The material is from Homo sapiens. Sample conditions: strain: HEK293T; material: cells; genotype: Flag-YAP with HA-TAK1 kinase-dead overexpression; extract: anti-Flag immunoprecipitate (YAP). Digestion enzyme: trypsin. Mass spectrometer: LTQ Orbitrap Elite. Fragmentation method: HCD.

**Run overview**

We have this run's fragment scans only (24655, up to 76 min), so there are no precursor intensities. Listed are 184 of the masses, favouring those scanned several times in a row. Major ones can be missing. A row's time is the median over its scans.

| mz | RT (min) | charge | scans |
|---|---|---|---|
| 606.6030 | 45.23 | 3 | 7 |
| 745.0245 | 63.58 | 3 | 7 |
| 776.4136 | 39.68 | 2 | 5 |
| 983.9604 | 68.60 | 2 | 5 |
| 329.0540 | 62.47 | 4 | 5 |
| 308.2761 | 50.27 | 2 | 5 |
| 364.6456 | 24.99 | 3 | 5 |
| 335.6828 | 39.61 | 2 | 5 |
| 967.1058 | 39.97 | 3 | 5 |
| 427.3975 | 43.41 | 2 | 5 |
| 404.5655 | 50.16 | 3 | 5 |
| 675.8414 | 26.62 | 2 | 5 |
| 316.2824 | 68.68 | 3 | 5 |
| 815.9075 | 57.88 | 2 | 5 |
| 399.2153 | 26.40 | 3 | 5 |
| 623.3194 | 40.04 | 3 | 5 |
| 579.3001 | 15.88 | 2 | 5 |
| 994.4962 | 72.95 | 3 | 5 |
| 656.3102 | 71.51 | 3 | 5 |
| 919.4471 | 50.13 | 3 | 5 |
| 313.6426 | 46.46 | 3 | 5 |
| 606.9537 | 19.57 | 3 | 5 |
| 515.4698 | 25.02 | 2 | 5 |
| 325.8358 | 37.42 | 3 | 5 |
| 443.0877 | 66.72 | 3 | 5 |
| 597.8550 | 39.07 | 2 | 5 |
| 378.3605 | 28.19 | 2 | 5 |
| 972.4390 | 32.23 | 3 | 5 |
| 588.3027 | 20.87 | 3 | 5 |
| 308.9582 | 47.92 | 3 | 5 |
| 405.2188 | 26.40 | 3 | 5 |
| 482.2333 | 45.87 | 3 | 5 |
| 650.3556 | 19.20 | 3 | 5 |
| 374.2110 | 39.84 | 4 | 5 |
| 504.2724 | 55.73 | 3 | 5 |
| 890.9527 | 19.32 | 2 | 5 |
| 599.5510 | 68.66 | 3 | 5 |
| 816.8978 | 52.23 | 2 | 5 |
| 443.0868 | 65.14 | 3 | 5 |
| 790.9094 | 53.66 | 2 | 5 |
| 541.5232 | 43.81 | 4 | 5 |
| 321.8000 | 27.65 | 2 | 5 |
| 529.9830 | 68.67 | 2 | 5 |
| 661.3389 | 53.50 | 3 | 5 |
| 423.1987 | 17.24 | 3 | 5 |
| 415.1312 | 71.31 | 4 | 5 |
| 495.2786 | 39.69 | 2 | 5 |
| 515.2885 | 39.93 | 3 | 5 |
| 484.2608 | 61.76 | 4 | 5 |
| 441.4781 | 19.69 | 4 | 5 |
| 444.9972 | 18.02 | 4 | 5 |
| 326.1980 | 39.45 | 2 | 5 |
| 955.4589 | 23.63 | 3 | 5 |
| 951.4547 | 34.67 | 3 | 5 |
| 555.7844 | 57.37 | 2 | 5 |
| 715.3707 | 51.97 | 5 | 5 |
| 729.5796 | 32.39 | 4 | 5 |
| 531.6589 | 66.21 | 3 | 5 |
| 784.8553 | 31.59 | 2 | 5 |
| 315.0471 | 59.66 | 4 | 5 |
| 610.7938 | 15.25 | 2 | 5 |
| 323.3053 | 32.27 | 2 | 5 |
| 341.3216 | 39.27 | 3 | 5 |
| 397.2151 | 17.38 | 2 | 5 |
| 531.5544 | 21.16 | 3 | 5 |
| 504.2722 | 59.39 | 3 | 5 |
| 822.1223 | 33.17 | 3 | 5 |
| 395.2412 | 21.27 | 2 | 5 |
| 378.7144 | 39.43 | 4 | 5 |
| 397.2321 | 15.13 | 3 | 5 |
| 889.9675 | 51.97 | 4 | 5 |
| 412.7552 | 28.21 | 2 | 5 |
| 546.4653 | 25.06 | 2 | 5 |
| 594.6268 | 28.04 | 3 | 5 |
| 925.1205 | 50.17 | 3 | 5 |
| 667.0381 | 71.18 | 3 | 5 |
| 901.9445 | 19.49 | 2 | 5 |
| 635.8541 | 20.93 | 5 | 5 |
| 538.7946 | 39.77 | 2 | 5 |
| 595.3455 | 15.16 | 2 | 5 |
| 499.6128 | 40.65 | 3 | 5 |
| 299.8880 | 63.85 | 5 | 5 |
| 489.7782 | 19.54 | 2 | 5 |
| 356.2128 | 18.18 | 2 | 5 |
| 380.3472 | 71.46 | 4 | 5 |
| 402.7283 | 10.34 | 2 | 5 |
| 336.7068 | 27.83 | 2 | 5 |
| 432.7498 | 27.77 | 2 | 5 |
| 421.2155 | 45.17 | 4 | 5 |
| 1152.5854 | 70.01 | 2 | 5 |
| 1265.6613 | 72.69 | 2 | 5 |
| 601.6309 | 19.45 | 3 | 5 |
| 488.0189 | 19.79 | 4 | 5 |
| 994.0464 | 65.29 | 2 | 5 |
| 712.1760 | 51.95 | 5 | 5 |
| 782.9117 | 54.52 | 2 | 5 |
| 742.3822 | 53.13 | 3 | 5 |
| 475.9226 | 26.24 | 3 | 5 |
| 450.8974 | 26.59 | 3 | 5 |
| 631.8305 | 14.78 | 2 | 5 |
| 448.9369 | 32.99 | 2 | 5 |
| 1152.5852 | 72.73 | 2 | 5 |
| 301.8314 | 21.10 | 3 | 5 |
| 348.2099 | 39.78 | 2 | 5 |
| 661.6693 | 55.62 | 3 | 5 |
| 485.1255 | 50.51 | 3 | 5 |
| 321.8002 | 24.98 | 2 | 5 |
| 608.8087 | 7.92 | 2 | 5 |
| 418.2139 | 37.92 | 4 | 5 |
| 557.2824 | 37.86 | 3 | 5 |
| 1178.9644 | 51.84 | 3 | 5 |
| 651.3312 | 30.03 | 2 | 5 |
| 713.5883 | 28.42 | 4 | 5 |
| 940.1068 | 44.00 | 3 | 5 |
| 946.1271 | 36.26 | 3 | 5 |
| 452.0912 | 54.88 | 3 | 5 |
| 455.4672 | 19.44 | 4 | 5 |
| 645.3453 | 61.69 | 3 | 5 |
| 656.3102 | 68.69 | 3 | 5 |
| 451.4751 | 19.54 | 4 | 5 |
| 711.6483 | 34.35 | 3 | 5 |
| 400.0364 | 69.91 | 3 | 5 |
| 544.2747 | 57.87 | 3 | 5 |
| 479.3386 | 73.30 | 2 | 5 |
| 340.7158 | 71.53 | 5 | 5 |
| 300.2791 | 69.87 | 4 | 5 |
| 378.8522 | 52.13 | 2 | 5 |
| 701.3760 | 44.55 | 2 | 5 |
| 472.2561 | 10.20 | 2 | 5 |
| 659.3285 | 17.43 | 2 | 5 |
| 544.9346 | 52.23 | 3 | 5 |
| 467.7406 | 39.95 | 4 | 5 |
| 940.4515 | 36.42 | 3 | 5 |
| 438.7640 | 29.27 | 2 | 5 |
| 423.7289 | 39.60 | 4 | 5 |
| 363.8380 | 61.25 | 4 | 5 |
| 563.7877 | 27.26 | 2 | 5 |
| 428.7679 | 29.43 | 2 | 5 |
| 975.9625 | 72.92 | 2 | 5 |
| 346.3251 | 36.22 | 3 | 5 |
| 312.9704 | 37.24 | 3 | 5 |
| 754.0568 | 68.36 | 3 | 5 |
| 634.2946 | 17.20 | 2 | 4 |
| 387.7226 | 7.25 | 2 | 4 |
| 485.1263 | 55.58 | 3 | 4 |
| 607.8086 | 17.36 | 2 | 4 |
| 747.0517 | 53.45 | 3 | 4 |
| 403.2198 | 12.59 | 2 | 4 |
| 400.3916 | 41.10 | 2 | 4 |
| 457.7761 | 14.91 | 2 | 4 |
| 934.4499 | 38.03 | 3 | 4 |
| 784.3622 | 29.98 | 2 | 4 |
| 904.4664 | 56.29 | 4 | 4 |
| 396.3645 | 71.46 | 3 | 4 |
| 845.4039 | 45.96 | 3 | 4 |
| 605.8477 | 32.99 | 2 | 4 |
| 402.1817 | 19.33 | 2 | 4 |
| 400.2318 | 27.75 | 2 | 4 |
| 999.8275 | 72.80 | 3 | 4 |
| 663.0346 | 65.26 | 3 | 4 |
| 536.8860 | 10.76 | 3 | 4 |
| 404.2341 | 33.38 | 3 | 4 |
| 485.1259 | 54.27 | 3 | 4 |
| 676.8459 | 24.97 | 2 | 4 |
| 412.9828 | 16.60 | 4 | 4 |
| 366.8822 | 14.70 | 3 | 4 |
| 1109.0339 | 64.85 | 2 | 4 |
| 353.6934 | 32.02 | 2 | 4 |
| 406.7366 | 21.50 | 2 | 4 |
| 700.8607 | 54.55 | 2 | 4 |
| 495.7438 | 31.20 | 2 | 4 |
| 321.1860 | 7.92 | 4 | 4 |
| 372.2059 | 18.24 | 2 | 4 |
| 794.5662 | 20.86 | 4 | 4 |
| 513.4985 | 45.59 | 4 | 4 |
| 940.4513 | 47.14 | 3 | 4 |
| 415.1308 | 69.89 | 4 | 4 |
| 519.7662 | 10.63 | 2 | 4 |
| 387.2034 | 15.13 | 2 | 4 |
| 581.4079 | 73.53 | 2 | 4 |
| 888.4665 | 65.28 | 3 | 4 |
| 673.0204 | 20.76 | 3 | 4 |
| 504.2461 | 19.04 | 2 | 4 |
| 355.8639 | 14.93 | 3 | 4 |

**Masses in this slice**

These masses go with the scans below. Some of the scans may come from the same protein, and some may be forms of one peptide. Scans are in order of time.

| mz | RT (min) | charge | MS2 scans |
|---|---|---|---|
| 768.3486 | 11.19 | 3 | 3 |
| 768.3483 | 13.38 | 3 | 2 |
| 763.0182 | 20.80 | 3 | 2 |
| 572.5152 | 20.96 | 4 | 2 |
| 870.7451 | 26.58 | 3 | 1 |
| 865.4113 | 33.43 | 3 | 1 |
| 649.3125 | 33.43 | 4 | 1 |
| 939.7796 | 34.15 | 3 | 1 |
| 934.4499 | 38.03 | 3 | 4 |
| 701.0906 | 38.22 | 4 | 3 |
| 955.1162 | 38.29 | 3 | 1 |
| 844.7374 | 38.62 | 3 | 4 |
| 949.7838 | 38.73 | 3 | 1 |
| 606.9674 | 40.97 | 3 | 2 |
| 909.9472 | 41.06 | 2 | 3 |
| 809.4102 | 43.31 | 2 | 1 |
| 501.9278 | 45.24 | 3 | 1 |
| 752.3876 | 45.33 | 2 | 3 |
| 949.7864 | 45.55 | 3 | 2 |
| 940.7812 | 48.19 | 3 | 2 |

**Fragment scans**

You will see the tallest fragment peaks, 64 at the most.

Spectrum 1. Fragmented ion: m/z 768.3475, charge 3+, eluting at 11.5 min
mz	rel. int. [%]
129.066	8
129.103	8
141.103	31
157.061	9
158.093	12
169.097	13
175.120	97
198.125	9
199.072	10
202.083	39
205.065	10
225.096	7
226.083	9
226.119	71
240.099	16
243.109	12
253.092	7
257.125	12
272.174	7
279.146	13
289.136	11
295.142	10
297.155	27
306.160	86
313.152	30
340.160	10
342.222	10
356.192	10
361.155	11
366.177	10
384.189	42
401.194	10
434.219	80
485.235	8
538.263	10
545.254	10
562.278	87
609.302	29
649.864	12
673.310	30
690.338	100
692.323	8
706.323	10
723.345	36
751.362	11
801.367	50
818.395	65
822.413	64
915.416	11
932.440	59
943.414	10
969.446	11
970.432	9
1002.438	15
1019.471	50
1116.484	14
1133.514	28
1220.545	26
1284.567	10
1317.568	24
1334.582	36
Peak identities: 175.12 y1, 306.16 y2, 434.22 y3, 562.28 y4, 690.34 y5, 818.40 y6, 932.44 y7, 1019.47 y8, 1133.51 y9, 1220.55 y10, 1334.58 y12, 169.10 b2, 297.16 b3, 384.19 b4, 609.30 b6, 723.35 b8, 822.41 b9, 969.45 b10, 1284.57 b14, 158.09 y1-NH3, 289.14 y2-NH3, 545.25 y4-NH3, 673.31 y5-NH3, 801.37 y6-NH3, 915.42 y7-NH3, 1002.44 y8-NH3, 1317.57 y12-NH3, 279.15 b3-H2O, 366.18 b4-H2O, 706.32 b8-NH3, 141.10 a2, 356.19 a4, 198.13 internal-PQ-CO, 202.08 internal-SN, 205.07 internal-M(ox)G, 226.12 internal-PQ, 243.11 internal-NQ, 257.13 internal-QQ, 295.14 internal-PQS-H2O, 313.15 internal-PQS, 340.16 internal-PQGG, 361.16 internal-GGVM(ox), 538.26 internal-PQSPQ
Sequences that fit:
#1 APQSPQGGVM(ox)GGSNSNQQQQMR	0.99
From: Transcriptional coactivator YAP1 (YAP1, P46937)

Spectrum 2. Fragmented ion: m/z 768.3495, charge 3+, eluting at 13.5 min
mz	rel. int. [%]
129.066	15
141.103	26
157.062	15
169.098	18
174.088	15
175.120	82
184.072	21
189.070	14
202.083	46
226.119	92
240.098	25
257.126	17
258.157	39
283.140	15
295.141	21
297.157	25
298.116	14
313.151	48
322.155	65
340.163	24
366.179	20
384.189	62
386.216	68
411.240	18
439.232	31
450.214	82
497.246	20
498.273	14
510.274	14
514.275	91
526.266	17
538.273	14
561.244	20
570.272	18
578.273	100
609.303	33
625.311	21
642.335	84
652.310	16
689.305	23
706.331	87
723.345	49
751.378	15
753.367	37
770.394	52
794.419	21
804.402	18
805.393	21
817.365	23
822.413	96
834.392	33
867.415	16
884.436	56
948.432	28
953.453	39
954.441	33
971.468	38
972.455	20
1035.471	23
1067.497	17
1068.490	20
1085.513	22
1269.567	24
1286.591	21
The same precursor as scan 1, but 2 min later. A modification may sit on another residue here, which would move the fragments between the two sites. Recurring here: scan 1's b2, b3, b4, b6, b8, b9 and y1.
Peak identities: 175.12 y1, 322.16 y2, 450.21 y3, 578.27 y4, 706.33 y5, 834.39 y6, 948.43 y7, 1035.47 y8, 169.10 b2, 297.16 b3, 384.19 b4, 609.30 b6, 723.35 b8, 822.41 b9, 953.45 b10, 1067.50 b12, 258.16 y2-CH4SO, 386.22 y3-CH4SO, 514.28 y4-CH4SO, 561.24 y4-NH3, 642.34 y5-CH4SO, 689.31 y5-NH3, 770.39 y6-CH4SO, 817.37 y6-NH3, 884.44 y7-CH4SO, 971.47 y8-CH4SO, 1085.51 y9-CH4SO, 1286.59 y12-CH4SO, 366.18 b4-H2O, 804.40 b9-H2O, 805.39 b9-NH3, 141.10 a2, 794.42 a9, 174.09 internal-SN-CO, 184.07 internal-SN-H2O, 189.07 internal-MG, 202.08 internal-SN, 226.12 internal-PQ, 257.13 internal-QQ, 283.14 internal-PQG, 295.14 internal-PQS-H2O, 313.15 internal-PQS, 340.16 internal-PQGG, 439.23 internal-PQGGV, 570.27 internal-PQGGVM
Sequences that fit:
#1 APQSPQGGVMGGSNSNQQQQM(ox)R	0.99
From: Transcriptional coactivator YAP1 (YAP1, P46937)

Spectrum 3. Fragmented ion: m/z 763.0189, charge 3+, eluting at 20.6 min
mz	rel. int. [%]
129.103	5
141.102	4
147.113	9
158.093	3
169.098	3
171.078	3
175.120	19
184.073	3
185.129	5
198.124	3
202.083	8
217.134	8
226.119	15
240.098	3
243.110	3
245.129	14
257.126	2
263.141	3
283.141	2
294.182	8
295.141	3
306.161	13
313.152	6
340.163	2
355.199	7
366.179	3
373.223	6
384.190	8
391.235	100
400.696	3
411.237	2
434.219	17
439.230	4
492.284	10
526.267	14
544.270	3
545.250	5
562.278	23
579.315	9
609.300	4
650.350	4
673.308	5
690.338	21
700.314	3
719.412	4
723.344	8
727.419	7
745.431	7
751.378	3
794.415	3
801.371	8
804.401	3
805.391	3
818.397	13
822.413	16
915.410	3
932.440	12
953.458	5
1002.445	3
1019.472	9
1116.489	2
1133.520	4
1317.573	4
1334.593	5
Compared with scan 1, this peptide measures about 15.99 Da lighter. Shared peaks include scan 1's y3, y4, y5, y6, y7, y8, y9 and y12. Moved by the same mass: scan 1's b10 to 953.46.
Peak identities: 175.12 y1, 306.16 y2, 434.22 y3, 562.28 y4, 690.34 y5, 818.40 y6, 932.44 y7, 1019.47 y8, 1133.52 y9, 1334.59 y12, 169.10 b2, 384.19 b4, 609.30 b6, 723.34 b8, 822.41 b9, 953.46 b10, 158.09 y1-NH3, 544.27 y4-H2O, 545.25 y4-NH3, 673.31 y5-NH3, 801.37 y6-NH3, 915.41 y7-NH3, 1002.45 y8-NH3, 1116.49 y9-NH3, 1317.57 y12-NH3, 366.18 b4-H2O, 804.40 b9-H2O, 805.39 b9-NH3, 141.10 a2, 794.42 a9, 184.07 internal-SN-H2O, 198.12 internal-PQ-CO, 202.08 internal-SN, 226.12 internal-PQ, 243.11 internal-NQ, 257.13 internal-QQ, 283.14 internal-PQG, 295.14 internal-PQS-H2O, 313.15 internal-PQS, 340.16 internal-PQGG, 439.23 internal-PQGGV
Sequences that fit:
#1 APQSPQGGVMGGSNSNQQQQMR	0.99
From: Transcriptional coactivator YAP1 (YAP1, P46937)

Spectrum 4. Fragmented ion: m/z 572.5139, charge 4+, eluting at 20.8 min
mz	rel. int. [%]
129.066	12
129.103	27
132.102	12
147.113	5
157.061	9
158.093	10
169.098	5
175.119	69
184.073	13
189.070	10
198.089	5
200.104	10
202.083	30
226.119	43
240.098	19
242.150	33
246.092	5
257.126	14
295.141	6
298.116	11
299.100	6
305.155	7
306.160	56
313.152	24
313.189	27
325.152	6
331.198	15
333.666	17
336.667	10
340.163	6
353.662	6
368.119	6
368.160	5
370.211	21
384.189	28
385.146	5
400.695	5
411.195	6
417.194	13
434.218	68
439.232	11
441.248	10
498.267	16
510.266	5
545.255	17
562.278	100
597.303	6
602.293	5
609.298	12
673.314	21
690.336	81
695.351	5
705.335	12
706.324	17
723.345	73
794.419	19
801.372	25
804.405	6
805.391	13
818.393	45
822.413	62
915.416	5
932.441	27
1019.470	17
The same neutral mass as scan 3, in a different charge state and at about the same time. Shared peaks include scan 3's y1, y2, y3, y4, y5, y6, y7 and y8.
Peak identities: 175.12 y1, 306.16 y2, 434.22 y3, 562.28 y4, 690.34 y5, 818.39 y6, 932.44 y7, 1019.47 y8, 169.10 b2, 384.19 b4, 609.30 b6, 723.35 b8, 822.41 b9, 158.09 y1-NH3, 417.19 y3-NH3, 545.26 y4-NH3, 673.31 y5-NH3, 801.37 y6-NH3, 915.42 y7-NH3, 705.34 b8-H2O, 804.41 b9-H2O, 805.39 b9-NH3, 695.35 a8, 794.42 a9, 184.07 internal-SN-H2O, 189.07 internal-MG, 202.08 internal-SN, 226.12 internal-PQ, 246.09 internal-MGG, 257.13 internal-QQ, 295.14 internal-PQS-H2O, 313.15 internal-PQS, 340.16 internal-PQGG, 439.23 internal-PQGGV
Sequences that fit:
#1 APQSPQGGVMGGSNSNQQQQMR	0.99
From: Transcriptional coactivator YAP1 (YAP1, P46937)

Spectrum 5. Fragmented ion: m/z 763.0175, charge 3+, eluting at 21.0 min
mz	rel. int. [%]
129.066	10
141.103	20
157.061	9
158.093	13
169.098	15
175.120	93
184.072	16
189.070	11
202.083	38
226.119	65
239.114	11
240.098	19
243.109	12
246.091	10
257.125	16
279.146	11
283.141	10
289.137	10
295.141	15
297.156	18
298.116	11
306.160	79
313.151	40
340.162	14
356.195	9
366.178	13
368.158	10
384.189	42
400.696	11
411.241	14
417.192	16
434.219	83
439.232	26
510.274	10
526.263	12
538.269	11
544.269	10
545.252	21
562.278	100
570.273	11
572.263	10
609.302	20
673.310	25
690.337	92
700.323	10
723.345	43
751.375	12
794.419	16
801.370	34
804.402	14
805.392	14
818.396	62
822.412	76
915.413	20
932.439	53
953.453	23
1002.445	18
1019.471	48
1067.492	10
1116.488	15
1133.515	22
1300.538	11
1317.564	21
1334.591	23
Same neutral mass as scan 4, in a different charge state and at about the same time. Recurring here: scan 4's y1, y2, y3, y4, y5, y6, y7 and y8.
Peak identities: 175.12 y1, 306.16 y2, 434.22 y3, 562.28 y4, 690.34 y5, 818.40 y6, 932.44 y7, 1019.47 y8, 1133.52 y9, 1334.59 y12, 169.10 b2, 297.16 b3, 384.19 b4, 609.30 b6, 723.35 b8, 822.41 b9, 953.45 b10, 1067.49 b12, 158.09 y1-NH3, 289.14 y2-NH3, 417.19 y3-NH3, 544.27 y4-H2O, 545.25 y4-NH3, 673.31 y5-NH3, 801.37 y6-NH3, 915.41 y7-NH3, 1002.45 y8-NH3, 1116.49 y9-NH3, 1317.56 y12-NH3, 279.15 b3-H2O, 366.18 b4-H2O, 804.40 b9-H2O, 805.39 b9-NH3, 141.10 a2, 356.20 a4, 794.42 a9, 184.07 internal-SN-H2O, 189.07 internal-MG, 202.08 internal-SN, 226.12 internal-PQ, 243.11 internal-NQ, 246.09 internal-MGG, 257.13 internal-QQ, 283.14 internal-PQG, 295.14 internal-PQS-H2O, 313.15 internal-PQS, 340.16 internal-PQGG, 439.23 internal-PQGGV, 570.27 internal-PQGGVM
Sequences that fit:
#1 APQSPQGGVMGGSNSNQQQQMR	0.99
From: Transcriptional coactivator YAP1 (YAP1, P46937)

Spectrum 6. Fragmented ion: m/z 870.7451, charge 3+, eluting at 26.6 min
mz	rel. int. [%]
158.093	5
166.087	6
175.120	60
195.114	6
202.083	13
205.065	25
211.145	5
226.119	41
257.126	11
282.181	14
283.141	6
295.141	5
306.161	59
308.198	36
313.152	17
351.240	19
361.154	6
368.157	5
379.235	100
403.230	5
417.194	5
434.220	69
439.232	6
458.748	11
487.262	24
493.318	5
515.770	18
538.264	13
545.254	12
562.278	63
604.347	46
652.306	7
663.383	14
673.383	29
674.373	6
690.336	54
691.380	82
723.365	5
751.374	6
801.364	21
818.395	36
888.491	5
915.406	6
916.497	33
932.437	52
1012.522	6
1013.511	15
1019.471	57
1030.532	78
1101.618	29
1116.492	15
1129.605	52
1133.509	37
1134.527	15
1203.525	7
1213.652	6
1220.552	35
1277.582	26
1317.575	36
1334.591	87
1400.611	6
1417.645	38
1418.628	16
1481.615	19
Compared with scan 2, this peptide measures about 307.19 Da heavier. Recurring here: that scan's y1. Moved by the same mass: scan 2's b3 to 604.35 (b6 here), b4 to 691.38 (b7 here), b6 to 916.50 (b9 here), b8 to 1030.53 (b11 here), b9 to 1129.61 (b12 here).
Peak identities: 175.12 y1, 306.16 y2, 434.22 y3, 562.28 y4, 690.34 y5, 818.40 y6, 932.44 y7, 1019.47 y8, 1133.51 y9, 1220.55 y10, 1334.59 y12, 1481.62 y13, 1116.49 y21++, 195.11 b2, 308.20 b3, 379.24 b4, 604.35 b6, 691.38 b7, 916.50 b9, 1030.53 b11, 1129.61 b12, 158.09 y1-NH3, 417.19 y3-NH3, 545.25 y4-NH3, 801.36 y6-NH3, 915.41 y7-NH3, 1203.53 y10-NH3, 1317.58 y12-NH3, 1012.52 b11-H2O, 1013.51 b11-NH3, 351.24 a4, 663.38 a7, 888.49 a9, 202.08 internal-SN, 205.07 internal-M(ox)G, 211.15 internal-PL, 226.12 internal-PQ, 257.13 internal-QQ, 282.18 internal-PLA, 283.14 internal-PQG, 295.14 internal-PQS-H2O, 313.15 internal-PQS, 361.15 internal-GGVM(ox), 439.23 internal-PQGGV, 538.26 internal-PQSPQ
Sequences that fit:
#1 PPLAPQSPQGGVM(ox)GGSNSNQQQQMR	0.99
From: Transcriptional coactivator YAP1 (YAP1, P46937)

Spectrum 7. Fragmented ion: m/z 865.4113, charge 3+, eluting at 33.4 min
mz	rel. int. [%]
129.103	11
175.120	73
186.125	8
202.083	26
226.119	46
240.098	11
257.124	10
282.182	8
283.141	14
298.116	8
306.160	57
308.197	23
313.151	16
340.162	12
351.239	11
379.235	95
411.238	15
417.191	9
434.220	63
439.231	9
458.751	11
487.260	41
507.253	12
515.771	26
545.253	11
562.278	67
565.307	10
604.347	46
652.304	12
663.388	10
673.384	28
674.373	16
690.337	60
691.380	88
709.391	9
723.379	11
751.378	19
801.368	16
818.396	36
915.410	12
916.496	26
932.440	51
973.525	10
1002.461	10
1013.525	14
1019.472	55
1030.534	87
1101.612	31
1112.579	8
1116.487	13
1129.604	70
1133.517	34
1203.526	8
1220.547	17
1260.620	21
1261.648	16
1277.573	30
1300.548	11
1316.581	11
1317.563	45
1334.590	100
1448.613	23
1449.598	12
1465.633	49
Against scan 6, this peptide measures about 16.00 Da lighter. Recurring here: that scan's y4, y5, y6, y7, y8, y9, y10 and y12. Shifted by that mass: that scan's y13 to 1465.63.
Peak identities: 175.12 y1, 306.16 y2, 434.22 y3, 562.28 y4, 690.34 y5, 818.40 y6, 932.44 y7, 1019.47 y8, 1133.52 y9, 1220.55 y10, 1277.57 y11, 1334.59 y12, 1465.63 y13, 308.20 b3, 379.24 b4, 604.35 b6, 691.38 b7, 916.50 b9, 1030.53 b11, 1129.60 b12, 417.19 y3-NH3, 545.25 y4-NH3, 801.37 y6-NH3, 915.41 y7-NH3, 1116.49 y9-NH3, 1203.53 y10-NH3, 1316.58 y12-H2O, 1317.56 y12-NH3, 1448.61 y13-NH3, 1112.58 b12-NH3, 351.24 a4, 663.39 a7, 1101.61 a12, 202.08 internal-SN, 226.12 internal-PQ, 257.12 internal-QQ, 282.18 internal-PLA, 283.14 internal-PQG, 313.15 internal-PQS, 340.16 internal-PQGG, 439.23 internal-PQGGV
Sequences that fit:
#1 PPLAPQSPQGGVMGGSNSNQQQQMR	0.99
From: Transcriptional coactivator YAP1 (YAP1, P46937)

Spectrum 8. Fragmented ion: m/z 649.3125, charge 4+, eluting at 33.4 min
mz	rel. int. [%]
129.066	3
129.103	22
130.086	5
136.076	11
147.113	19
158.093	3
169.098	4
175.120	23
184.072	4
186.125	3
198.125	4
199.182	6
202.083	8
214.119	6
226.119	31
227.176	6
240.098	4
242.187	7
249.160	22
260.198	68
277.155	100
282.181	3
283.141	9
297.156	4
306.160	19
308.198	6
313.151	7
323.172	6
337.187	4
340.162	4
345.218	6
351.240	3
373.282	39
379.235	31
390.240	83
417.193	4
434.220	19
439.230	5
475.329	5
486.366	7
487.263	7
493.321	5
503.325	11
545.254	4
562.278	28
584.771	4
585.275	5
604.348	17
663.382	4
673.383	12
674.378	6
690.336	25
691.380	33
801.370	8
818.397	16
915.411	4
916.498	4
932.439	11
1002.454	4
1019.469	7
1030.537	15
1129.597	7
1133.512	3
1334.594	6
Same neutral mass as scan 7, at another charge and at about the same time. The peaks in common include scan 7's y3, y4, y5, y6, y7, y8, y9 and y12.
Peak identities: 175.12 y1, 306.16 y2, 434.22 y3, 562.28 y4, 690.34 y5, 818.40 y6, 932.44 y7, 1019.47 y8, 1133.51 y9, 1334.59 y12, 308.20 b3, 379.24 b4, 604.35 b6, 691.38 b7, 916.50 b9, 1030.54 b11, 1129.60 b12, 158.09 y1-NH3, 417.19 y3-NH3, 545.25 y4-NH3, 801.37 y6-NH3, 915.41 y7-NH3, 1002.45 y8-NH3, 351.24 a4, 663.38 a7, 184.07 internal-GGS-H2O, 202.08 internal-GGS, 214.12 internal-GGV, 282.18 internal-PLA, 283.14 internal-PQG, 297.16 internal-APQ, 313.15 internal-PQS, 340.16 internal-PQGG, 439.23 internal-PQGGV
Sequences that fit:
#1 PPLAPQSPQGGVMGGSNSNQQQQMR	0.99
From: Transcriptional coactivator YAP1 (YAP1, P46937)

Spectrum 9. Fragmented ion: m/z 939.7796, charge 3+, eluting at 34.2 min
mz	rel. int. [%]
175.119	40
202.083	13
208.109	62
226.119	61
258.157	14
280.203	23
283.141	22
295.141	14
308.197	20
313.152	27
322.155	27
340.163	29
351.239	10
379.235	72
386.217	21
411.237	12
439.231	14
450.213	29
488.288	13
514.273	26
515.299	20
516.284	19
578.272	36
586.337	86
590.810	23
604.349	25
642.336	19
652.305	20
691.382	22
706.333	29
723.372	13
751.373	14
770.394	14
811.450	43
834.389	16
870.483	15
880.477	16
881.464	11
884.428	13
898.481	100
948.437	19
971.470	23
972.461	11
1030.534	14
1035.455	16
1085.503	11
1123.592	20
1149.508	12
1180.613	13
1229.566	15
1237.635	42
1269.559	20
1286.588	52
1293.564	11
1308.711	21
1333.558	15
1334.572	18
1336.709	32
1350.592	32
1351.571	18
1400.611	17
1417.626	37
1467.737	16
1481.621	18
Against scan 6, this peptide measures about 207.10 Da heavier. The peaks in common include that scan's y1 and y13. Shifted by that mass: scan 6's b7 to 898.48 (b9 here), b9 to 1123.59 (b11 here), b11 to 1237.64 (b13 here), b12 to 1336.71 (b14 here).
Peak identities: 175.12 y1, 322.16 y2, 450.21 y3, 578.27 y4, 706.33 y5, 834.39 y6, 948.44 y7, 1149.51 y9, 1293.56 y11, 1350.59 y12, 1481.62 y13, 226.12 b2, 604.35 b6, 898.48 b9, 1123.59 b11, 1180.61 b12, 1237.64 b13, 1336.71 b14, 1467.74 b15, 258.16 y2-CH4SO, 386.22 y3-CH4SO, 514.27 y4-CH4SO, 642.34 y5-CH4SO, 770.39 y6-CH4SO, 971.47 y8-CH4SO, 1085.50 y9-CH4SO, 1229.57 y11-CH4SO, 1286.59 y12-CH4SO, 1333.56 y12-NH3, 1417.63 y13-CH4SO, 208.11 b2-H2O, 515.30 b5-H2O, 516.28 b5-NH3, 586.34 b6-H2O, 811.45 b8-H2O, 880.48 b9-H2O, 870.48 a9, 1308.71 a14, 202.08 internal-SN, 283.14 internal-PQG, 295.14 internal-PQS(-h2o), 308.20 internal-PPL, 340.16 internal-PQGG, 379.24 internal-PPLA, 439.23 internal-PQGGV, 1334.57 y12-NH3 13C
Sequences that fit:
#1 QPPPLAPQS(-h2o)PQGGVMGGSNSNQQQQM(ox)R	0.85
From: Transcriptional coactivator YAP1 (YAP1, P46937)

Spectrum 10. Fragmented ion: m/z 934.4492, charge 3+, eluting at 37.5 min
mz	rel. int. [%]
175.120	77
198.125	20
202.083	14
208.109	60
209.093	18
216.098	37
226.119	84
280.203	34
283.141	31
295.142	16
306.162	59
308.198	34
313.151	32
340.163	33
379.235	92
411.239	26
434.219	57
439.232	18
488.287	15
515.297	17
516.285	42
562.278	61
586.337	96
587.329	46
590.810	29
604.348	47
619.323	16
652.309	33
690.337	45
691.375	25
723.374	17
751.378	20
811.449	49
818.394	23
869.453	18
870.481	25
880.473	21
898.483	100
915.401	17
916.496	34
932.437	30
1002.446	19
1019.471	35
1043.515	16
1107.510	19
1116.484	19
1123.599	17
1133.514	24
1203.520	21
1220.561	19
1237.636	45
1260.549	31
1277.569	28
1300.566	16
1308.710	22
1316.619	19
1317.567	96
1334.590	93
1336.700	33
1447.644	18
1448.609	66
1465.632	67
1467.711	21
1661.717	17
Relative to scan 9, the neutral mass is about 15.99 Da lighter. Recurring here: that scan's b2, b6, b9, b11, b13, b14 and y1. Shifted by that mass: that scan's y2 to 306.16, y3 to 434.22, y4 to 562.28, y5 to 690.34, y6 to 818.39.
Peak identities: 175.12 y1, 306.16 y2, 434.22 y3, 562.28 y4, 690.34 y5, 818.39 y6, 932.44 y7, 1019.47 y8, 1133.51 y9, 1277.57 y11, 1334.59 y12, 1465.63 y13, 226.12 b2, 604.35 b6, 898.48 b9, 1123.60 b11, 1237.64 b13, 1336.70 b14, 1002.45 y8-NH3, 1116.48 y9-NH3, 1203.52 y10-NH3, 1260.55 y11-NH3, 1317.57 y12-NH3, 1448.61 y13-NH3, 1661.72 y16-NH3, 208.11 b2-H2O, 209.09 b2-NH3, 515.30 b5-H2O, 516.29 b5-NH3, 586.34 b6-H2O, 811.45 b8-H2O, 880.47 b9-H2O, 198.13 a2, 870.48 a9, 1308.71 a14, 202.08 internal-SN, 283.14 internal-PQG, 295.14 internal-PQS(-h2o), 308.20 internal-PPL, 340.16 internal-PQGG, 379.24 internal-PPLA, 439.23 internal-PQGGV
Sequences that fit:
#1 QPPPLAPQS(-h2o)PQGGVMGGSNSNQQQQMR	0.85
From: Transcriptional coactivator YAP1 (YAP1, P46937)

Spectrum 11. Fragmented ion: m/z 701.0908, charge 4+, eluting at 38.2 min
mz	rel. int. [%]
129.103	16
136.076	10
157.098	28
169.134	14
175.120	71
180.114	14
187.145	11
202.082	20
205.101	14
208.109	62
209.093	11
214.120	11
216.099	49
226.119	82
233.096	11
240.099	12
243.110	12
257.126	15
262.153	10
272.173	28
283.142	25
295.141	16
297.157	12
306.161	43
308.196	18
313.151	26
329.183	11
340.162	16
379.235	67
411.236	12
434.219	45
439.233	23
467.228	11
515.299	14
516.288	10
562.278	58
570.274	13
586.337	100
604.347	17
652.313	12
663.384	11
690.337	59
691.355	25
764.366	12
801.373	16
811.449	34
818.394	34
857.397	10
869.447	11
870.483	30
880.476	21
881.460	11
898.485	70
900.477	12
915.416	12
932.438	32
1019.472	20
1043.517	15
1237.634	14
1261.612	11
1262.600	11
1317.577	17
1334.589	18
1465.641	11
The same neutral mass as scan 10, at another charge. The peaks in common include scan 10's y3, y4, y5, y6, y7, y8, y12 and y13.
Peak identities: 175.12 y1, 306.16 y2, 434.22 y3, 562.28 y4, 690.34 y5, 818.39 y6, 932.44 y7, 1019.47 y8, 1334.59 y12, 1465.64 y13, 226.12 b2, 604.35 b6, 898.49 b9, 1237.63 b13, 801.37 y6-NH3, 915.42 y7-NH3, 208.11 b2-H2O, 209.09 b2-NH3, 515.30 b5-H2O, 516.29 b5-NH3, 586.34 b6-H2O, 811.45 b8-H2O, 880.48 b9-H2O, 881.46 b9-NH3, 870.48 a9, 129.10 internal-GV-CO, 157.10 internal-GV, 202.08 internal-SN, 214.12 internal-GGV, 243.11 internal-NQ, 257.13 internal-QQ, 283.14 internal-PQG, 295.14 internal-PQS(-h2o), 297.16 internal-APQ, 308.20 internal-PPL, 340.16 internal-PQGG, 379.24 internal-PPLA, 439.23 internal-PQGGV, 570.27 internal-PQGGVM
Sequences that fit:
#1 QPPPLAPQS(-h2o)PQGGVMGGSNSNQQQQMR	0.85
From: Transcriptional coactivator YAP1 (YAP1, P46937)

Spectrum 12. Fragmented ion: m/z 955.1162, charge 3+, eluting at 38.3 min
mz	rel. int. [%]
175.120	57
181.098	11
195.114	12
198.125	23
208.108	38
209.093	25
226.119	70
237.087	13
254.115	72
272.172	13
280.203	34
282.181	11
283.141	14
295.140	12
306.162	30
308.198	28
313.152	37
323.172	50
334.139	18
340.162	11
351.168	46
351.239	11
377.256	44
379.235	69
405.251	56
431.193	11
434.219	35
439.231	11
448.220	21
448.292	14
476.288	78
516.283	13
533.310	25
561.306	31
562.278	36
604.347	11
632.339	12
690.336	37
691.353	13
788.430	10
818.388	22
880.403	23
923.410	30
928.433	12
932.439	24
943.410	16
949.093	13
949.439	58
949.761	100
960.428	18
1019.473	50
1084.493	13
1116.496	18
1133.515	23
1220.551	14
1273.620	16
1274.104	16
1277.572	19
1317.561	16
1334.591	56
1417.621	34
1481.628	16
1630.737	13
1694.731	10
Against scan 6, this peptide measures about 253.11 Da heavier. Recurring here: that scan's y6, y7, y8, y9, y10, y12, y13 and y21++. Moved by the same mass: that scan's b2 to 448.22 (b4 here), b3 to 561.31 (b5 here), b4 to 632.34 (b6 here).
Peak identities: 175.12 y1, 306.16 y2, 434.22 y3, 562.28 y4, 690.34 y5, 818.39 y6, 932.44 y7, 1019.47 y8, 1133.52 y9, 1220.55 y10, 1277.57 y11, 1334.59 y12, 1481.63 y13, 1694.73 y16, 960.43 y18++, 1116.50 y21++, 254.12 b2, 351.17 b3, 448.22 b4, 561.31 b5, 632.34 b6, 1317.56 y12-NH3, 1417.62 y13-CH4SO, 1630.74 y16-CH4SO, 928.43 y18-CH4SO++, 237.09 b2-NH3, 334.14 b3-NH3, 431.19 b4-NH3, 226.12 a2, 323.17 a3, 533.31 a5, 604.35 a6, 949.44 precursor-NH3+++, 195.11 internal-PP, 282.18 internal-PLA, 283.14 internal-PQG, 295.14 internal-PQS-H2O, 308.20 internal-PPL, 313.15 internal-PQS, 340.16 internal-PQGG, 379.24 internal-PPLA, 405.25 internal-PPPL, 439.23 internal-PQGGV, 476.29 internal-PPPLA
Sequences that fit:
#1 (fo)-QPPPLAPQSPQGGVM(ox)GGSNSNQQQQMR	0.85
From: Transcriptional coactivator YAP1 (YAP1, P46937)

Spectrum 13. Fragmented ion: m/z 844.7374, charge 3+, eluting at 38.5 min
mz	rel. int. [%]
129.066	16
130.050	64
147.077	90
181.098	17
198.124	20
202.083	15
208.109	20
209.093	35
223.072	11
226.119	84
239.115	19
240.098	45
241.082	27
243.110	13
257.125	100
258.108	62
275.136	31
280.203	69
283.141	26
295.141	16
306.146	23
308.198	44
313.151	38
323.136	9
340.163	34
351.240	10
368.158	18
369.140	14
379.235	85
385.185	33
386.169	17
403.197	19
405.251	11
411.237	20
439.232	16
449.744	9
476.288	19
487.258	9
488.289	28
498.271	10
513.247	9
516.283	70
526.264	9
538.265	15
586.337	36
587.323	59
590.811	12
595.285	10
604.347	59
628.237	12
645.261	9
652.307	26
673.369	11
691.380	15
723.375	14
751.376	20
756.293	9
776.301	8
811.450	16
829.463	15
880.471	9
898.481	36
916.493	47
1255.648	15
Peak identities: 147.08 y1, 275.14 y2, 403.20 y3, 226.12 b2, 604.35 b6, 829.46 b8, 916.49 b9, 1255.65 b13, 129.07 y1-H2O, 130.05 y1-NH3, 257.13 y2-H2O, 258.11 y2-NH3, 385.19 y3-H2O, 386.17 y3-NH3, 513.25 y4-H2O, 208.11 b2-H2O, 209.09 b2-NH3, 306.15 b3-NH3, 516.28 b5-NH3, 586.34 b6-H2O, 587.32 b6-NH3, 811.45 b8-H2O, 898.48 b9-H2O, 198.12 a2, 202.08 internal-SN, 243.11 internal-NQ, 283.14 internal-PQG, 295.14 internal-PQS-H2O, 308.20 internal-PPL, 313.15 internal-PQS, 340.16 internal-PQGG, 379.24 internal-PPLA, 405.25 internal-PPPL, 439.23 internal-PQGGV, 476.29 internal-PPPLA, 538.27 internal-PQSPQ, 595.29 internal-PQSPQG
Sequences that fit:
#1 QPPPLAPQSPQGGVMGGSNSNQQQQ	0.90
From: Transcriptional coactivator YAP1 (YAP1, P46937)

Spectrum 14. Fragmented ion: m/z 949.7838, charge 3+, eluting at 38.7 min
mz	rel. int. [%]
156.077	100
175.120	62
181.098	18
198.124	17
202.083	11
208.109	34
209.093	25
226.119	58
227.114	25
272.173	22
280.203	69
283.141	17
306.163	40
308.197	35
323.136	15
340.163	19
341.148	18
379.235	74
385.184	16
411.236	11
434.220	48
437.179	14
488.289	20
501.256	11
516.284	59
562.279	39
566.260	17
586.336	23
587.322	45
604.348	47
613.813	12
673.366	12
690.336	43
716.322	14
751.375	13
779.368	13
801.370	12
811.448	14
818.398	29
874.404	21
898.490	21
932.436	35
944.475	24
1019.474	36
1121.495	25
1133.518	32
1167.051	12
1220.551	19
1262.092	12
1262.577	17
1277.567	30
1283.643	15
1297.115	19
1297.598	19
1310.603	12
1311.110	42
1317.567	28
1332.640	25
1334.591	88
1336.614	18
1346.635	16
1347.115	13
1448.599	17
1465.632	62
Compared with scan 12, the neutral mass is about 16.00 Da lighter. The peaks in common include that scan's y5, y6, y7, y8, y9, y10, y11 and y12. Shifted by that mass: scan 12's y13 to 1465.63.
Peak identities: 175.12 y1, 306.16 y2, 434.22 y3, 562.28 y4, 690.34 y5, 818.40 y6, 932.44 y7, 1019.47 y8, 1133.52 y9, 1220.55 y10, 1277.57 y11, 1334.59 y12, 1465.63 y13, 226.12 b2, 604.35 b6, 1283.64 b13, 801.37 y6-NH3, 1317.57 y12-NH3, 1448.60 y13-NH3, 208.11 b2-H2O, 209.09 b2-NH3, 516.28 b5-NH3, 586.34 b6-H2O, 587.32 b6-NH3, 811.45 b8-H2O, 198.12 a2, 202.08 internal-SN, 283.14 internal-PQG, 308.20 internal-PPL, 323.14 internal-PQS(fo)-H2O, 340.16 internal-PQGG, 341.15 internal-PQS(fo), 379.24 internal-PPLA, 385.18 internal-QQQ, 566.26 internal-PQS(fo)PQ
Sequences that fit:
#1 QPPPLAPQS(fo)PQGGVMGGSNSNQQQQMR	0.85
From: Transcriptional coactivator YAP1 (YAP1, P46937)

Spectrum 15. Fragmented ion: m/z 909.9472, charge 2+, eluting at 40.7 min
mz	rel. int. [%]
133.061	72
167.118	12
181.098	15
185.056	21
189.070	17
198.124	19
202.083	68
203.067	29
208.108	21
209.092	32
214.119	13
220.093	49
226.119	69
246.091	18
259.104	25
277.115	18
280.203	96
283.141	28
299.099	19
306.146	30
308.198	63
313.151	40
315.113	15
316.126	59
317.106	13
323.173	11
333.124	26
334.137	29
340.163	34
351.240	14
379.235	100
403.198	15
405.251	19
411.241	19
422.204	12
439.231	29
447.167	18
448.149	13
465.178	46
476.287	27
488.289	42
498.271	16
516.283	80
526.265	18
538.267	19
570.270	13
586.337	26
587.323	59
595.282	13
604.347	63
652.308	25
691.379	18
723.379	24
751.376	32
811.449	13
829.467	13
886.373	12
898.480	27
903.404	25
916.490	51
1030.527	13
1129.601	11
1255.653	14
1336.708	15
Compared with scan 13, the neutral mass is about 713.31 Da lighter. The peaks in common include that scan's b2, b6, b8, b9 and b13.
Peak identities: 133.06 y1, 220.09 y2, 277.12 y3, 334.14 y4, 465.18 y5, 903.40 y10, 226.12 b2, 323.17 b3, 604.35 b6, 829.47 b8, 916.49 b9, 1255.65 b13, 202.08 y2-H2O, 203.07 y2-NH3, 259.10 y3-H2O, 316.13 y4-H2O, 317.11 y4-NH3, 447.17 y5-H2O, 448.15 y5-NH3, 886.37 y10-NH3, 208.11 b2-H2O, 209.09 b2-NH3, 306.15 b3-NH3, 403.20 b4-NH3, 516.28 b5-NH3, 586.34 b6-H2O, 587.32 b6-NH3, 811.45 b8-H2O, 898.48 b9-H2O, 1336.71 b14-H2O, 198.12 a2, 189.07 internal-MG, 214.12 internal-GGV, 246.09 internal-MGG, 283.14 internal-PQG, 308.20 internal-PPL, 313.15 internal-PQS, 333.12 internal-MGGS, 340.16 internal-PQGG, 379.24 internal-PPLA, 405.25 internal-PPPL, 439.23 internal-PQGGV, 476.29 internal-PPPLA, 538.27 internal-PQSPQ, 570.27 internal-PQGGVM, 595.28 internal-PQSPQG
Sequences that fit:
#1 QPPPLAPQSPQGGVMGGSN	0.99
From: Transcriptional coactivator YAP1 (YAP1, P46937)

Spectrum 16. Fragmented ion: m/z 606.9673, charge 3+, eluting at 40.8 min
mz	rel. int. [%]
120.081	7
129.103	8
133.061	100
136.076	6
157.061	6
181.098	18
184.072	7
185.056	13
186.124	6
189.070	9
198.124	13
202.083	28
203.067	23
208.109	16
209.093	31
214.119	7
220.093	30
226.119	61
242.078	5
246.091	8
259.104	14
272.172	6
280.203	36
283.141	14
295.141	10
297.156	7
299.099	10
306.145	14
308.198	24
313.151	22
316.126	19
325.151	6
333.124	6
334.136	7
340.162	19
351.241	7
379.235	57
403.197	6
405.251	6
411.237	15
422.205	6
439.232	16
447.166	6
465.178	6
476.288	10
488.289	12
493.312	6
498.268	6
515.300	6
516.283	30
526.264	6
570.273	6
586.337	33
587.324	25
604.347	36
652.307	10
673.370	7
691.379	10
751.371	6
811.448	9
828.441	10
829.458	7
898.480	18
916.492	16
The same neutral mass as scan 15, at another charge and at about the same time. The peaks in common include that scan's b2, b6, b8, b9, y1, y2, y4 and y5.
Peak identities: 133.06 y1, 220.09 y2, 334.14 y4, 465.18 y5, 226.12 b2, 604.35 b6, 829.46 b8, 916.49 b9, 202.08 y2-H2O, 203.07 y2-NH3, 259.10 y3-H2O, 316.13 y4-H2O, 447.17 y5-H2O, 208.11 b2-H2O, 209.09 b2-NH3, 306.15 b3-NH3, 403.20 b4-NH3, 515.30 b5-H2O, 516.28 b5-NH3, 586.34 b6-H2O, 587.32 b6-NH3, 811.45 b8-H2O, 898.48 b9-H2O, 198.12 a2, 189.07 internal-MG, 214.12 internal-GGV, 246.09 internal-MGG, 283.14 internal-PQG, 295.14 internal-PQS-H2O, 297.16 internal-APQ, 308.20 internal-PPL, 313.15 internal-PQS, 333.12 internal-MGGS, 340.16 internal-PQGG, 379.24 internal-PPLA, 405.25 internal-PPPL, 439.23 internal-PQGGV, 476.29 internal-PPPLA, 570.27 internal-PQGGVM
Sequences that fit:
#1 QPPPLAPQSPQGGVMGGSN	0.90
From: Transcriptional coactivator YAP1 (YAP1, P46937)

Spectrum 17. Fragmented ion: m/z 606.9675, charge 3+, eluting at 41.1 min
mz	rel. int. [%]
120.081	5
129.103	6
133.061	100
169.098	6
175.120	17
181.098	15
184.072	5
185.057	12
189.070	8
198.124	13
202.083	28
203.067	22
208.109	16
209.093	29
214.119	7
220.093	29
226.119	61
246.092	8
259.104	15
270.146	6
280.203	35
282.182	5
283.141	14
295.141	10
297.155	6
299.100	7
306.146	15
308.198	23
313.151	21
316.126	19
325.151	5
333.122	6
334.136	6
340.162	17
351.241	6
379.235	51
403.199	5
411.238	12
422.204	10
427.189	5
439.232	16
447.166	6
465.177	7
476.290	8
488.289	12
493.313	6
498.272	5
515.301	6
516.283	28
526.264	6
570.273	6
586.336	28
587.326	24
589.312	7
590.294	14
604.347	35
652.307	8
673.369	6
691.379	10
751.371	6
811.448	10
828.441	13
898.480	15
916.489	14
Same precursor as scan 16 and at about the same time. The peaks in common include that scan's b2, b6, b9, y1, y2, y4 and y5.
Peak identities: 133.06 y1, 220.09 y2, 334.14 y4, 465.18 y5, 226.12 b2, 604.35 b6, 916.49 b9, 202.08 y2-H2O, 203.07 y2-NH3, 259.10 y3-H2O, 316.13 y4-H2O, 447.17 y5-H2O, 208.11 b2-H2O, 209.09 b2-NH3, 306.15 b3-NH3, 403.20 b4-NH3, 515.30 b5-H2O, 516.28 b5-NH3, 586.34 b6-H2O, 587.33 b6-NH3, 811.45 b8-H2O, 898.48 b9-H2O, 198.12 a2, 169.10 internal-AP, 189.07 internal-MG, 214.12 internal-GGV, 246.09 internal-MGG, 282.18 internal-PLA, 283.14 internal-PQG, 295.14 internal-PQS-H2O, 297.16 internal-APQ, 308.20 internal-PPL, 313.15 internal-PQS, 333.12 internal-MGGS, 340.16 internal-PQGG, 379.24 internal-PPLA, 439.23 internal-PQGGV, 476.29 internal-PPPLA, 570.27 internal-PQGGVM
Sequences that fit:
#1 QPPPLAPQSPQGGVMGGSN	0.90
From: Transcriptional coactivator YAP1 (YAP1, P46937)

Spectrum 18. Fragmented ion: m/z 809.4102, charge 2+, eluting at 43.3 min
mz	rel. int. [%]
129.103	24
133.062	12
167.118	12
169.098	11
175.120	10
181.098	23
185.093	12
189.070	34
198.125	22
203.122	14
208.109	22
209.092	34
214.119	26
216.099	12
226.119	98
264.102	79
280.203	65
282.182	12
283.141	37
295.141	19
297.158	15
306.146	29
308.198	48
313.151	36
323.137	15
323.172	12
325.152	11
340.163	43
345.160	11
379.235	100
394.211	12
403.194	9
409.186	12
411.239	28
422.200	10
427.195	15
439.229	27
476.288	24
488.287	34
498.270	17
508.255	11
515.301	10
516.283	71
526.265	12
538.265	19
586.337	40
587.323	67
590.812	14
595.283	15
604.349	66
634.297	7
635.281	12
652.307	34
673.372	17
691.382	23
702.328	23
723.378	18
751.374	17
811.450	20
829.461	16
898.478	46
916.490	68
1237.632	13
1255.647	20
Compared with scan 15, the neutral mass is about 201.07 Da lighter. Shared peaks include scan 15's b2, b3, b6, b8, b9 and b13. Moved by the same mass: that scan's y4 to 133.06 (y2 here), y5 to 264.10 (y3 here), y10 to 702.33 (y8 here).
Peak identities: 133.06 y2, 264.10 y3, 702.33 y8, 226.12 b2, 323.17 b3, 604.35 b6, 829.46 b8, 916.49 b9, 1255.65 b13, 345.16 y4-H2O, 208.11 b2-H2O, 209.09 b2-NH3, 306.15 b3-NH3, 403.19 b4-NH3, 515.30 b5-H2O, 516.28 b5-NH3, 586.34 b6-H2O, 587.32 b6-NH3, 811.45 b8-H2O, 898.48 b9-H2O, 1237.63 b13-H2O, 198.13 a2, 169.10 internal-AP, 185.09 internal-SP, 189.07 internal-MG, 214.12 internal-GGV, 216.10 internal-QS, 282.18 internal-PLA, 283.14 internal-PQG, 295.14 internal-PQS-H2O, 297.16 internal-APQ, 308.20 internal-PPL, 313.15 internal-PQS, 340.16 internal-PQGG, 379.24 internal-PPLA, 439.23 internal-PQGGV, 476.29 internal-PPPLA, 538.27 internal-PQSPQ, 595.28 internal-PQSPQG
Sequences that fit:
#1 QPPPLAPQSPQGGVMGG	0.99
From: Transcriptional coactivator YAP1 (YAP1, P46937)

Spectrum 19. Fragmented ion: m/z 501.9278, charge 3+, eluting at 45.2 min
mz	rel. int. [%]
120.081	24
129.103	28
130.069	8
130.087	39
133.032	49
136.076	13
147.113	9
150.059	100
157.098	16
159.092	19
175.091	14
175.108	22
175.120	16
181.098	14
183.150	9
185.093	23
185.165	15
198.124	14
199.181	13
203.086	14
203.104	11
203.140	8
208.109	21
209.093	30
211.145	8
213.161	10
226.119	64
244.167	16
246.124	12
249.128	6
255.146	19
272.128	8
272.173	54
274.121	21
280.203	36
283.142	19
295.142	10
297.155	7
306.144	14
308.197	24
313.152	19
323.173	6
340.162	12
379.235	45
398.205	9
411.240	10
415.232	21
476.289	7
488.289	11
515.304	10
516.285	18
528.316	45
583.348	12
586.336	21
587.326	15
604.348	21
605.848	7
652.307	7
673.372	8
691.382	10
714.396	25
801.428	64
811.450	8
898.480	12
Compared with scan 18, the neutral mass is about 114.04 Da lighter. Shared peaks include that scan's b2, b3 and b6. Moved by the same mass: that scan's y3 to 150.06 (y1 here).
Peak identities: 150.06 y1, 249.13 y2, 226.12 b2, 323.17 b3, 604.35 b6, 208.11 b2-H2O, 209.09 b2-NH3, 515.30 b5-H2O, 516.29 b5-NH3, 586.34 b6-H2O, 587.33 b6-NH3, 811.45 b8-H2O, 898.48 b9-H2O, 198.12 a2, 283.14 internal-PQG, 295.14 internal-PQS-H2O, 297.16 internal-APQ, 308.20 internal-PPL, 313.15 internal-PQS, 340.16 internal-PQGG, 379.24 internal-PPLA, 476.29 internal-PPPLA
Sequences that fit:
#1 QPPPLAPQSPQGGVM	0.90
From: Transcriptional coactivator YAP1 (YAP1, P46937)

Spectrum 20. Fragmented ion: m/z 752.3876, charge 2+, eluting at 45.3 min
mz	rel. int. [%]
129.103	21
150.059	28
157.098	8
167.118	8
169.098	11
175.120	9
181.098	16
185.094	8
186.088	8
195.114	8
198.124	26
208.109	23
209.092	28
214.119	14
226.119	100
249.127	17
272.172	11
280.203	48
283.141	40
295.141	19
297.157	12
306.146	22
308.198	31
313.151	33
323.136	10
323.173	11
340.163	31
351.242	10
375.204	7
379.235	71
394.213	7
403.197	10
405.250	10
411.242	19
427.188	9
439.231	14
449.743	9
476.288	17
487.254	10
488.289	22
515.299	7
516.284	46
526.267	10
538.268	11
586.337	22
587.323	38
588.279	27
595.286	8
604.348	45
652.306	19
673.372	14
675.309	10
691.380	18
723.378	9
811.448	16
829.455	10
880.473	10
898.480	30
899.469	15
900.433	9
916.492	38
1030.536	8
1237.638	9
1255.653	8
Same neutral mass as scan 19, in a different charge state and at about the same time. The peaks in common include scan 19's b2, b3, b6, y1 and y2.
Peak identities: 150.06 y1, 249.13 y2, 306.15 y3, 588.28 y6, 675.31 y7, 900.43 y9, 226.12 b2, 323.17 b3, 604.35 b6, 829.46 b8, 916.49 b9, 1255.65 b13, 208.11 b2-H2O, 209.09 b2-NH3, 403.20 b4-NH3, 515.30 b5-H2O, 516.28 b5-NH3, 586.34 b6-H2O, 587.32 b6-NH3, 811.45 b8-H2O, 898.48 b9-H2O, 899.47 b9-NH3, 1237.64 b13-H2O, 198.12 a2, 129.10 internal-GV-CO, 157.10 internal-GV, 167.12 internal-PP-CO, 169.10 internal-AP, 185.09 internal-SP, 186.09 internal-QG, 195.11 internal-PP, 214.12 internal-GGV, 283.14 internal-PQG, 295.14 internal-PQS-H2O, 297.16 internal-APQ, 308.20 internal-PPL, 313.15 internal-PQS, 340.16 internal-PQGG, 379.24 internal-PPLA, 405.25 internal-PPPL, 439.23 internal-PQGGV, 476.29 internal-PPPLA, 595.29 internal-PQSPQG
Sequences that fit:
#1 QPPPLAPQSPQGGVM	0.99
From: Transcriptional coactivator YAP1 (YAP1, P46937)

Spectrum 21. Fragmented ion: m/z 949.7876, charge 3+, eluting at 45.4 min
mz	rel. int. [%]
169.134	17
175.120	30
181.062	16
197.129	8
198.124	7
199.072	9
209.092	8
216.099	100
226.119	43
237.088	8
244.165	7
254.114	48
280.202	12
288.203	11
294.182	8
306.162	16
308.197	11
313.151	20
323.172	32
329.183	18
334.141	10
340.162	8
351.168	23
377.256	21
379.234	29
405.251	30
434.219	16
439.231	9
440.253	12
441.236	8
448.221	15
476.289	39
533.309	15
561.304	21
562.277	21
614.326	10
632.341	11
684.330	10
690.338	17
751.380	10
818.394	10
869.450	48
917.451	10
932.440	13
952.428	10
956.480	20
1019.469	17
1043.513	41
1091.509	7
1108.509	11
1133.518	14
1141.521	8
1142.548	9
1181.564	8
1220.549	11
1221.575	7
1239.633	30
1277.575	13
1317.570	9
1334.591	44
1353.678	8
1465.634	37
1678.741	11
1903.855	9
Same precursor as scan 14, but 7 min later. A modification may sit on another residue here, which would move the fragments between the two sites. The peaks in common include that scan's y6, y7, y8, y9, y10, y11, y12 and y13.
Peak identities: 175.12 y1, 306.16 y2, 434.22 y3, 562.28 y4, 690.34 y5, 818.39 y6, 932.44 y7, 1019.47 y8, 1133.52 y9, 1220.55 y10, 1277.58 y11, 1334.59 y12, 1465.63 y13, 1678.74 y16, 1903.86 y18, 952.43 y18++, 1108.51 y21++, 254.11 b2, 351.17 b3, 448.22 b4, 561.30 b5, 632.34 b6, 1317.57 y12-NH3, 237.09 b2-NH3, 334.14 b3-NH3, 614.33 b6-H2O, 226.12 a2, 323.17 a3, 533.31 a5, 216.10 internal-QS, 308.20 internal-PPL, 313.15 internal-PQS, 340.16 internal-PQGG, 379.23 internal-PPLA, 405.25 internal-PPPL, 439.23 internal-PQGGV, 476.29 internal-PPPLA
Sequences that fit:
#1 (fo)-QPPPLAPQSPQGGVMGGSNSNQQQQMR	0.90
From: Transcriptional coactivator YAP1 (YAP1, P46937)

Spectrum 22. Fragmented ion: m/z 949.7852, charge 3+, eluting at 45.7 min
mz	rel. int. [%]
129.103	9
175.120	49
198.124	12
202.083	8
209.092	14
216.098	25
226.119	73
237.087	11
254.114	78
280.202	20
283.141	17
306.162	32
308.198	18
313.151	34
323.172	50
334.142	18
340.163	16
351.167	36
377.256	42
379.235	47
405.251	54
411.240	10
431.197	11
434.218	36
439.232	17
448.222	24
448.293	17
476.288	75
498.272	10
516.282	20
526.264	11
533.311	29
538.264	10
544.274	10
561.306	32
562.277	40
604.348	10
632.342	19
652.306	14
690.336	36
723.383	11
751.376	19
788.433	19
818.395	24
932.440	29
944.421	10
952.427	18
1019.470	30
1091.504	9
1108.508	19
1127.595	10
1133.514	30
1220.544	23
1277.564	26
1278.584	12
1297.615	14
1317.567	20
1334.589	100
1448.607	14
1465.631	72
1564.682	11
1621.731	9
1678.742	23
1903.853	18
The same precursor as scan 14, but 7 min later. A modification may sit on another residue here, which would move the fragments between the two sites. Shared peaks include that scan's y6, y7, y8, y9, y10, y11, y12 and y13.
Peak identities: 175.12 y1, 306.16 y2, 434.22 y3, 562.28 y4, 690.34 y5, 818.40 y6, 932.44 y7, 1019.47 y8, 1133.51 y9, 1220.54 y10, 1277.56 y11, 1334.59 y12, 1465.63 y13, 1621.73 y15, 1678.74 y16, 1903.85 y18, 952.43 y18++, 1108.51 y21++, 1297.62 y25++, 254.11 b2, 351.17 b3, 448.22 b4, 561.31 b5, 632.34 b6, 1317.57 y12-NH3, 1448.61 y13-NH3, 237.09 b2-NH3, 334.14 b3-NH3, 431.20 b4-NH3, 544.27 b5-NH3, 226.12 a2, 323.17 a3, 533.31 a5, 604.35 a6, 202.08 internal-SN, 216.10 internal-QS, 283.14 internal-PQG, 308.20 internal-PPL, 313.15 internal-PQS, 340.16 internal-PQGG, 379.24 internal-PPLA, 405.25 internal-PPPL, 439.23 internal-PQGGV, 476.29 internal-PPPLA, 538.26 internal-PQSPQ
Sequences that fit:
#1 (fo)-QPPPLAPQSPQGGVMGGSNSNQQQQMR	0.85
From: Transcriptional coactivator YAP1 (YAP1, P46937)

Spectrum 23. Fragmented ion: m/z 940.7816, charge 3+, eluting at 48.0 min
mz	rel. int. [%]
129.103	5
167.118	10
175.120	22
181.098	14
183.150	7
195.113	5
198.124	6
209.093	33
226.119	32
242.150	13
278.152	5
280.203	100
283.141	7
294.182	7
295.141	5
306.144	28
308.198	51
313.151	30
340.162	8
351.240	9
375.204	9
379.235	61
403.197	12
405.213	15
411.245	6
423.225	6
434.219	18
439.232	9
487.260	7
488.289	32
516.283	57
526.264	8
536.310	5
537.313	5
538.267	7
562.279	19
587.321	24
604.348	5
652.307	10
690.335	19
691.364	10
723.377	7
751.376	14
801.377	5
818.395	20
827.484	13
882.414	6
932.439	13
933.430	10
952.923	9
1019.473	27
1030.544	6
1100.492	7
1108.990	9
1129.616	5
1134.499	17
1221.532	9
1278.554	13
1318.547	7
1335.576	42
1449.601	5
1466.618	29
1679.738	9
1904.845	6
Compared with scan 11, the neutral mass is about 18.99 Da heavier. Shared peaks include scan 11's b6, y1, y3, y4, y5, y6, y7 and y8.
Peak identities: 175.12 y1, 434.22 y3, 562.28 y4, 690.34 y5, 818.40 y6, 932.44 y7, 1019.47 y8, 1134.50 y9, 1221.53 y10, 1278.55 y11, 1335.58 y12, 1466.62 y13, 1679.74 y16, 1904.85 y18, 952.92 y18++, 1108.99 y21++, 226.12 b2, 604.35 b6, 801.38 y6-NH3, 1318.55 y12-NH3, 1449.60 y13-NH3, 1100.49 y21-NH3++, 209.09 b2-NH3, 306.14 b3-NH3, 403.20 b4-NH3, 516.28 b5-NH3, 587.32 b6-NH3, 198.12 a2, 167.12 internal-PP-CO, 195.11 internal-PP, 283.14 internal-PQG, 295.14 internal-PQS-H2O, 308.20 internal-PPL, 313.15 internal-PQS, 340.16 internal-PQGG, 379.24 internal-PPLA, 439.23 internal-PQGGV, 538.27 internal-PQSPQ
Sequences that fit:
#1 QPPPLAPQSPQGGVMGGSN(deam)SNQQQQMR	0.98
From: Transcriptional coactivator YAP1 (YAP1, P46937)

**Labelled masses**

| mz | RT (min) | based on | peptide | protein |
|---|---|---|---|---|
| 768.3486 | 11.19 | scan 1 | APQSPQGGVM(ox)GGSNSNQQQQMR | YAP1 |
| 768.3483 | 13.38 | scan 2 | APQSPQGGVMGGSNSNQQQQM(ox)R | YAP1 |
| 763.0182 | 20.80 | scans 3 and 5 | APQSPQGGVMGGSNSNQQQQMR | YAP1 |
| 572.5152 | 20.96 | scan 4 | APQSPQGGVMGGSNSNQQQQMR | YAP1 |
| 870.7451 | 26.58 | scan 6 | PPLAPQSPQGGVM(ox)GGSNSNQQQQMR | YAP1 |
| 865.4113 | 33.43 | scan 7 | PPLAPQSPQGGVMGGSNSNQQQQMR | YAP1 |
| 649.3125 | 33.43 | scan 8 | PPLAPQSPQGGVMGGSNSNQQQQMR | YAP1 |
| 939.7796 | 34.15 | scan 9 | QPPPLAPQS(-h2o)PQGGVMGGSNSNQQQQM(ox)R | YAP1 |
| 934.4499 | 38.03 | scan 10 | QPPPLAPQS(-h2o)PQGGVMGGSNSNQQQQMR | YAP1 |
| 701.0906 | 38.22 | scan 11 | QPPPLAPQS(-h2o)PQGGVMGGSNSNQQQQMR | YAP1 |
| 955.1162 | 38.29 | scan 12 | (fo)-QPPPLAPQSPQGGVM(ox)GGSNSNQQQQMR | YAP1 |
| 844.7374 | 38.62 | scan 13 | QPPPLAPQSPQGGVMGGSNSNQQQQ | YAP1 |
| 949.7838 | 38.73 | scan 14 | QPPPLAPQS(fo)PQGGVMGGSNSNQQQQMR | YAP1 |
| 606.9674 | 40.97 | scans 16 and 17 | QPPPLAPQSPQGGVMGGSN | YAP1 |
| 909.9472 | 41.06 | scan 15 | QPPPLAPQSPQGGVMGGSN | YAP1 |
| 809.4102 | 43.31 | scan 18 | QPPPLAPQSPQGGVMGG | YAP1 |
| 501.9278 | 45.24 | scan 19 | QPPPLAPQSPQGGVM | YAP1 |
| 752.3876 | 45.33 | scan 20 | QPPPLAPQSPQGGVM | YAP1 |
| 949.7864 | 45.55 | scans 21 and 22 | (fo)-QPPPLAPQSPQGGVMGGSNSNQQQQMR | YAP1 |
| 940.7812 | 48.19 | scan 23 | QPPPLAPQSPQGGVMGGSN(deam)SNQQQQMR | YAP1 |

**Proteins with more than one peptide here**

- Scans 1, 2, 3, 4, 5, 6, 7, 8, 9, 10, 11, 12, 13, 14, 15, 16, 17, 18, 19, 20, 21, 22 and 23: 7 peptides of Transcriptional coactivator YAP1 (YAP1, P46937). These scans cover residues 281-307 of its 504 residues.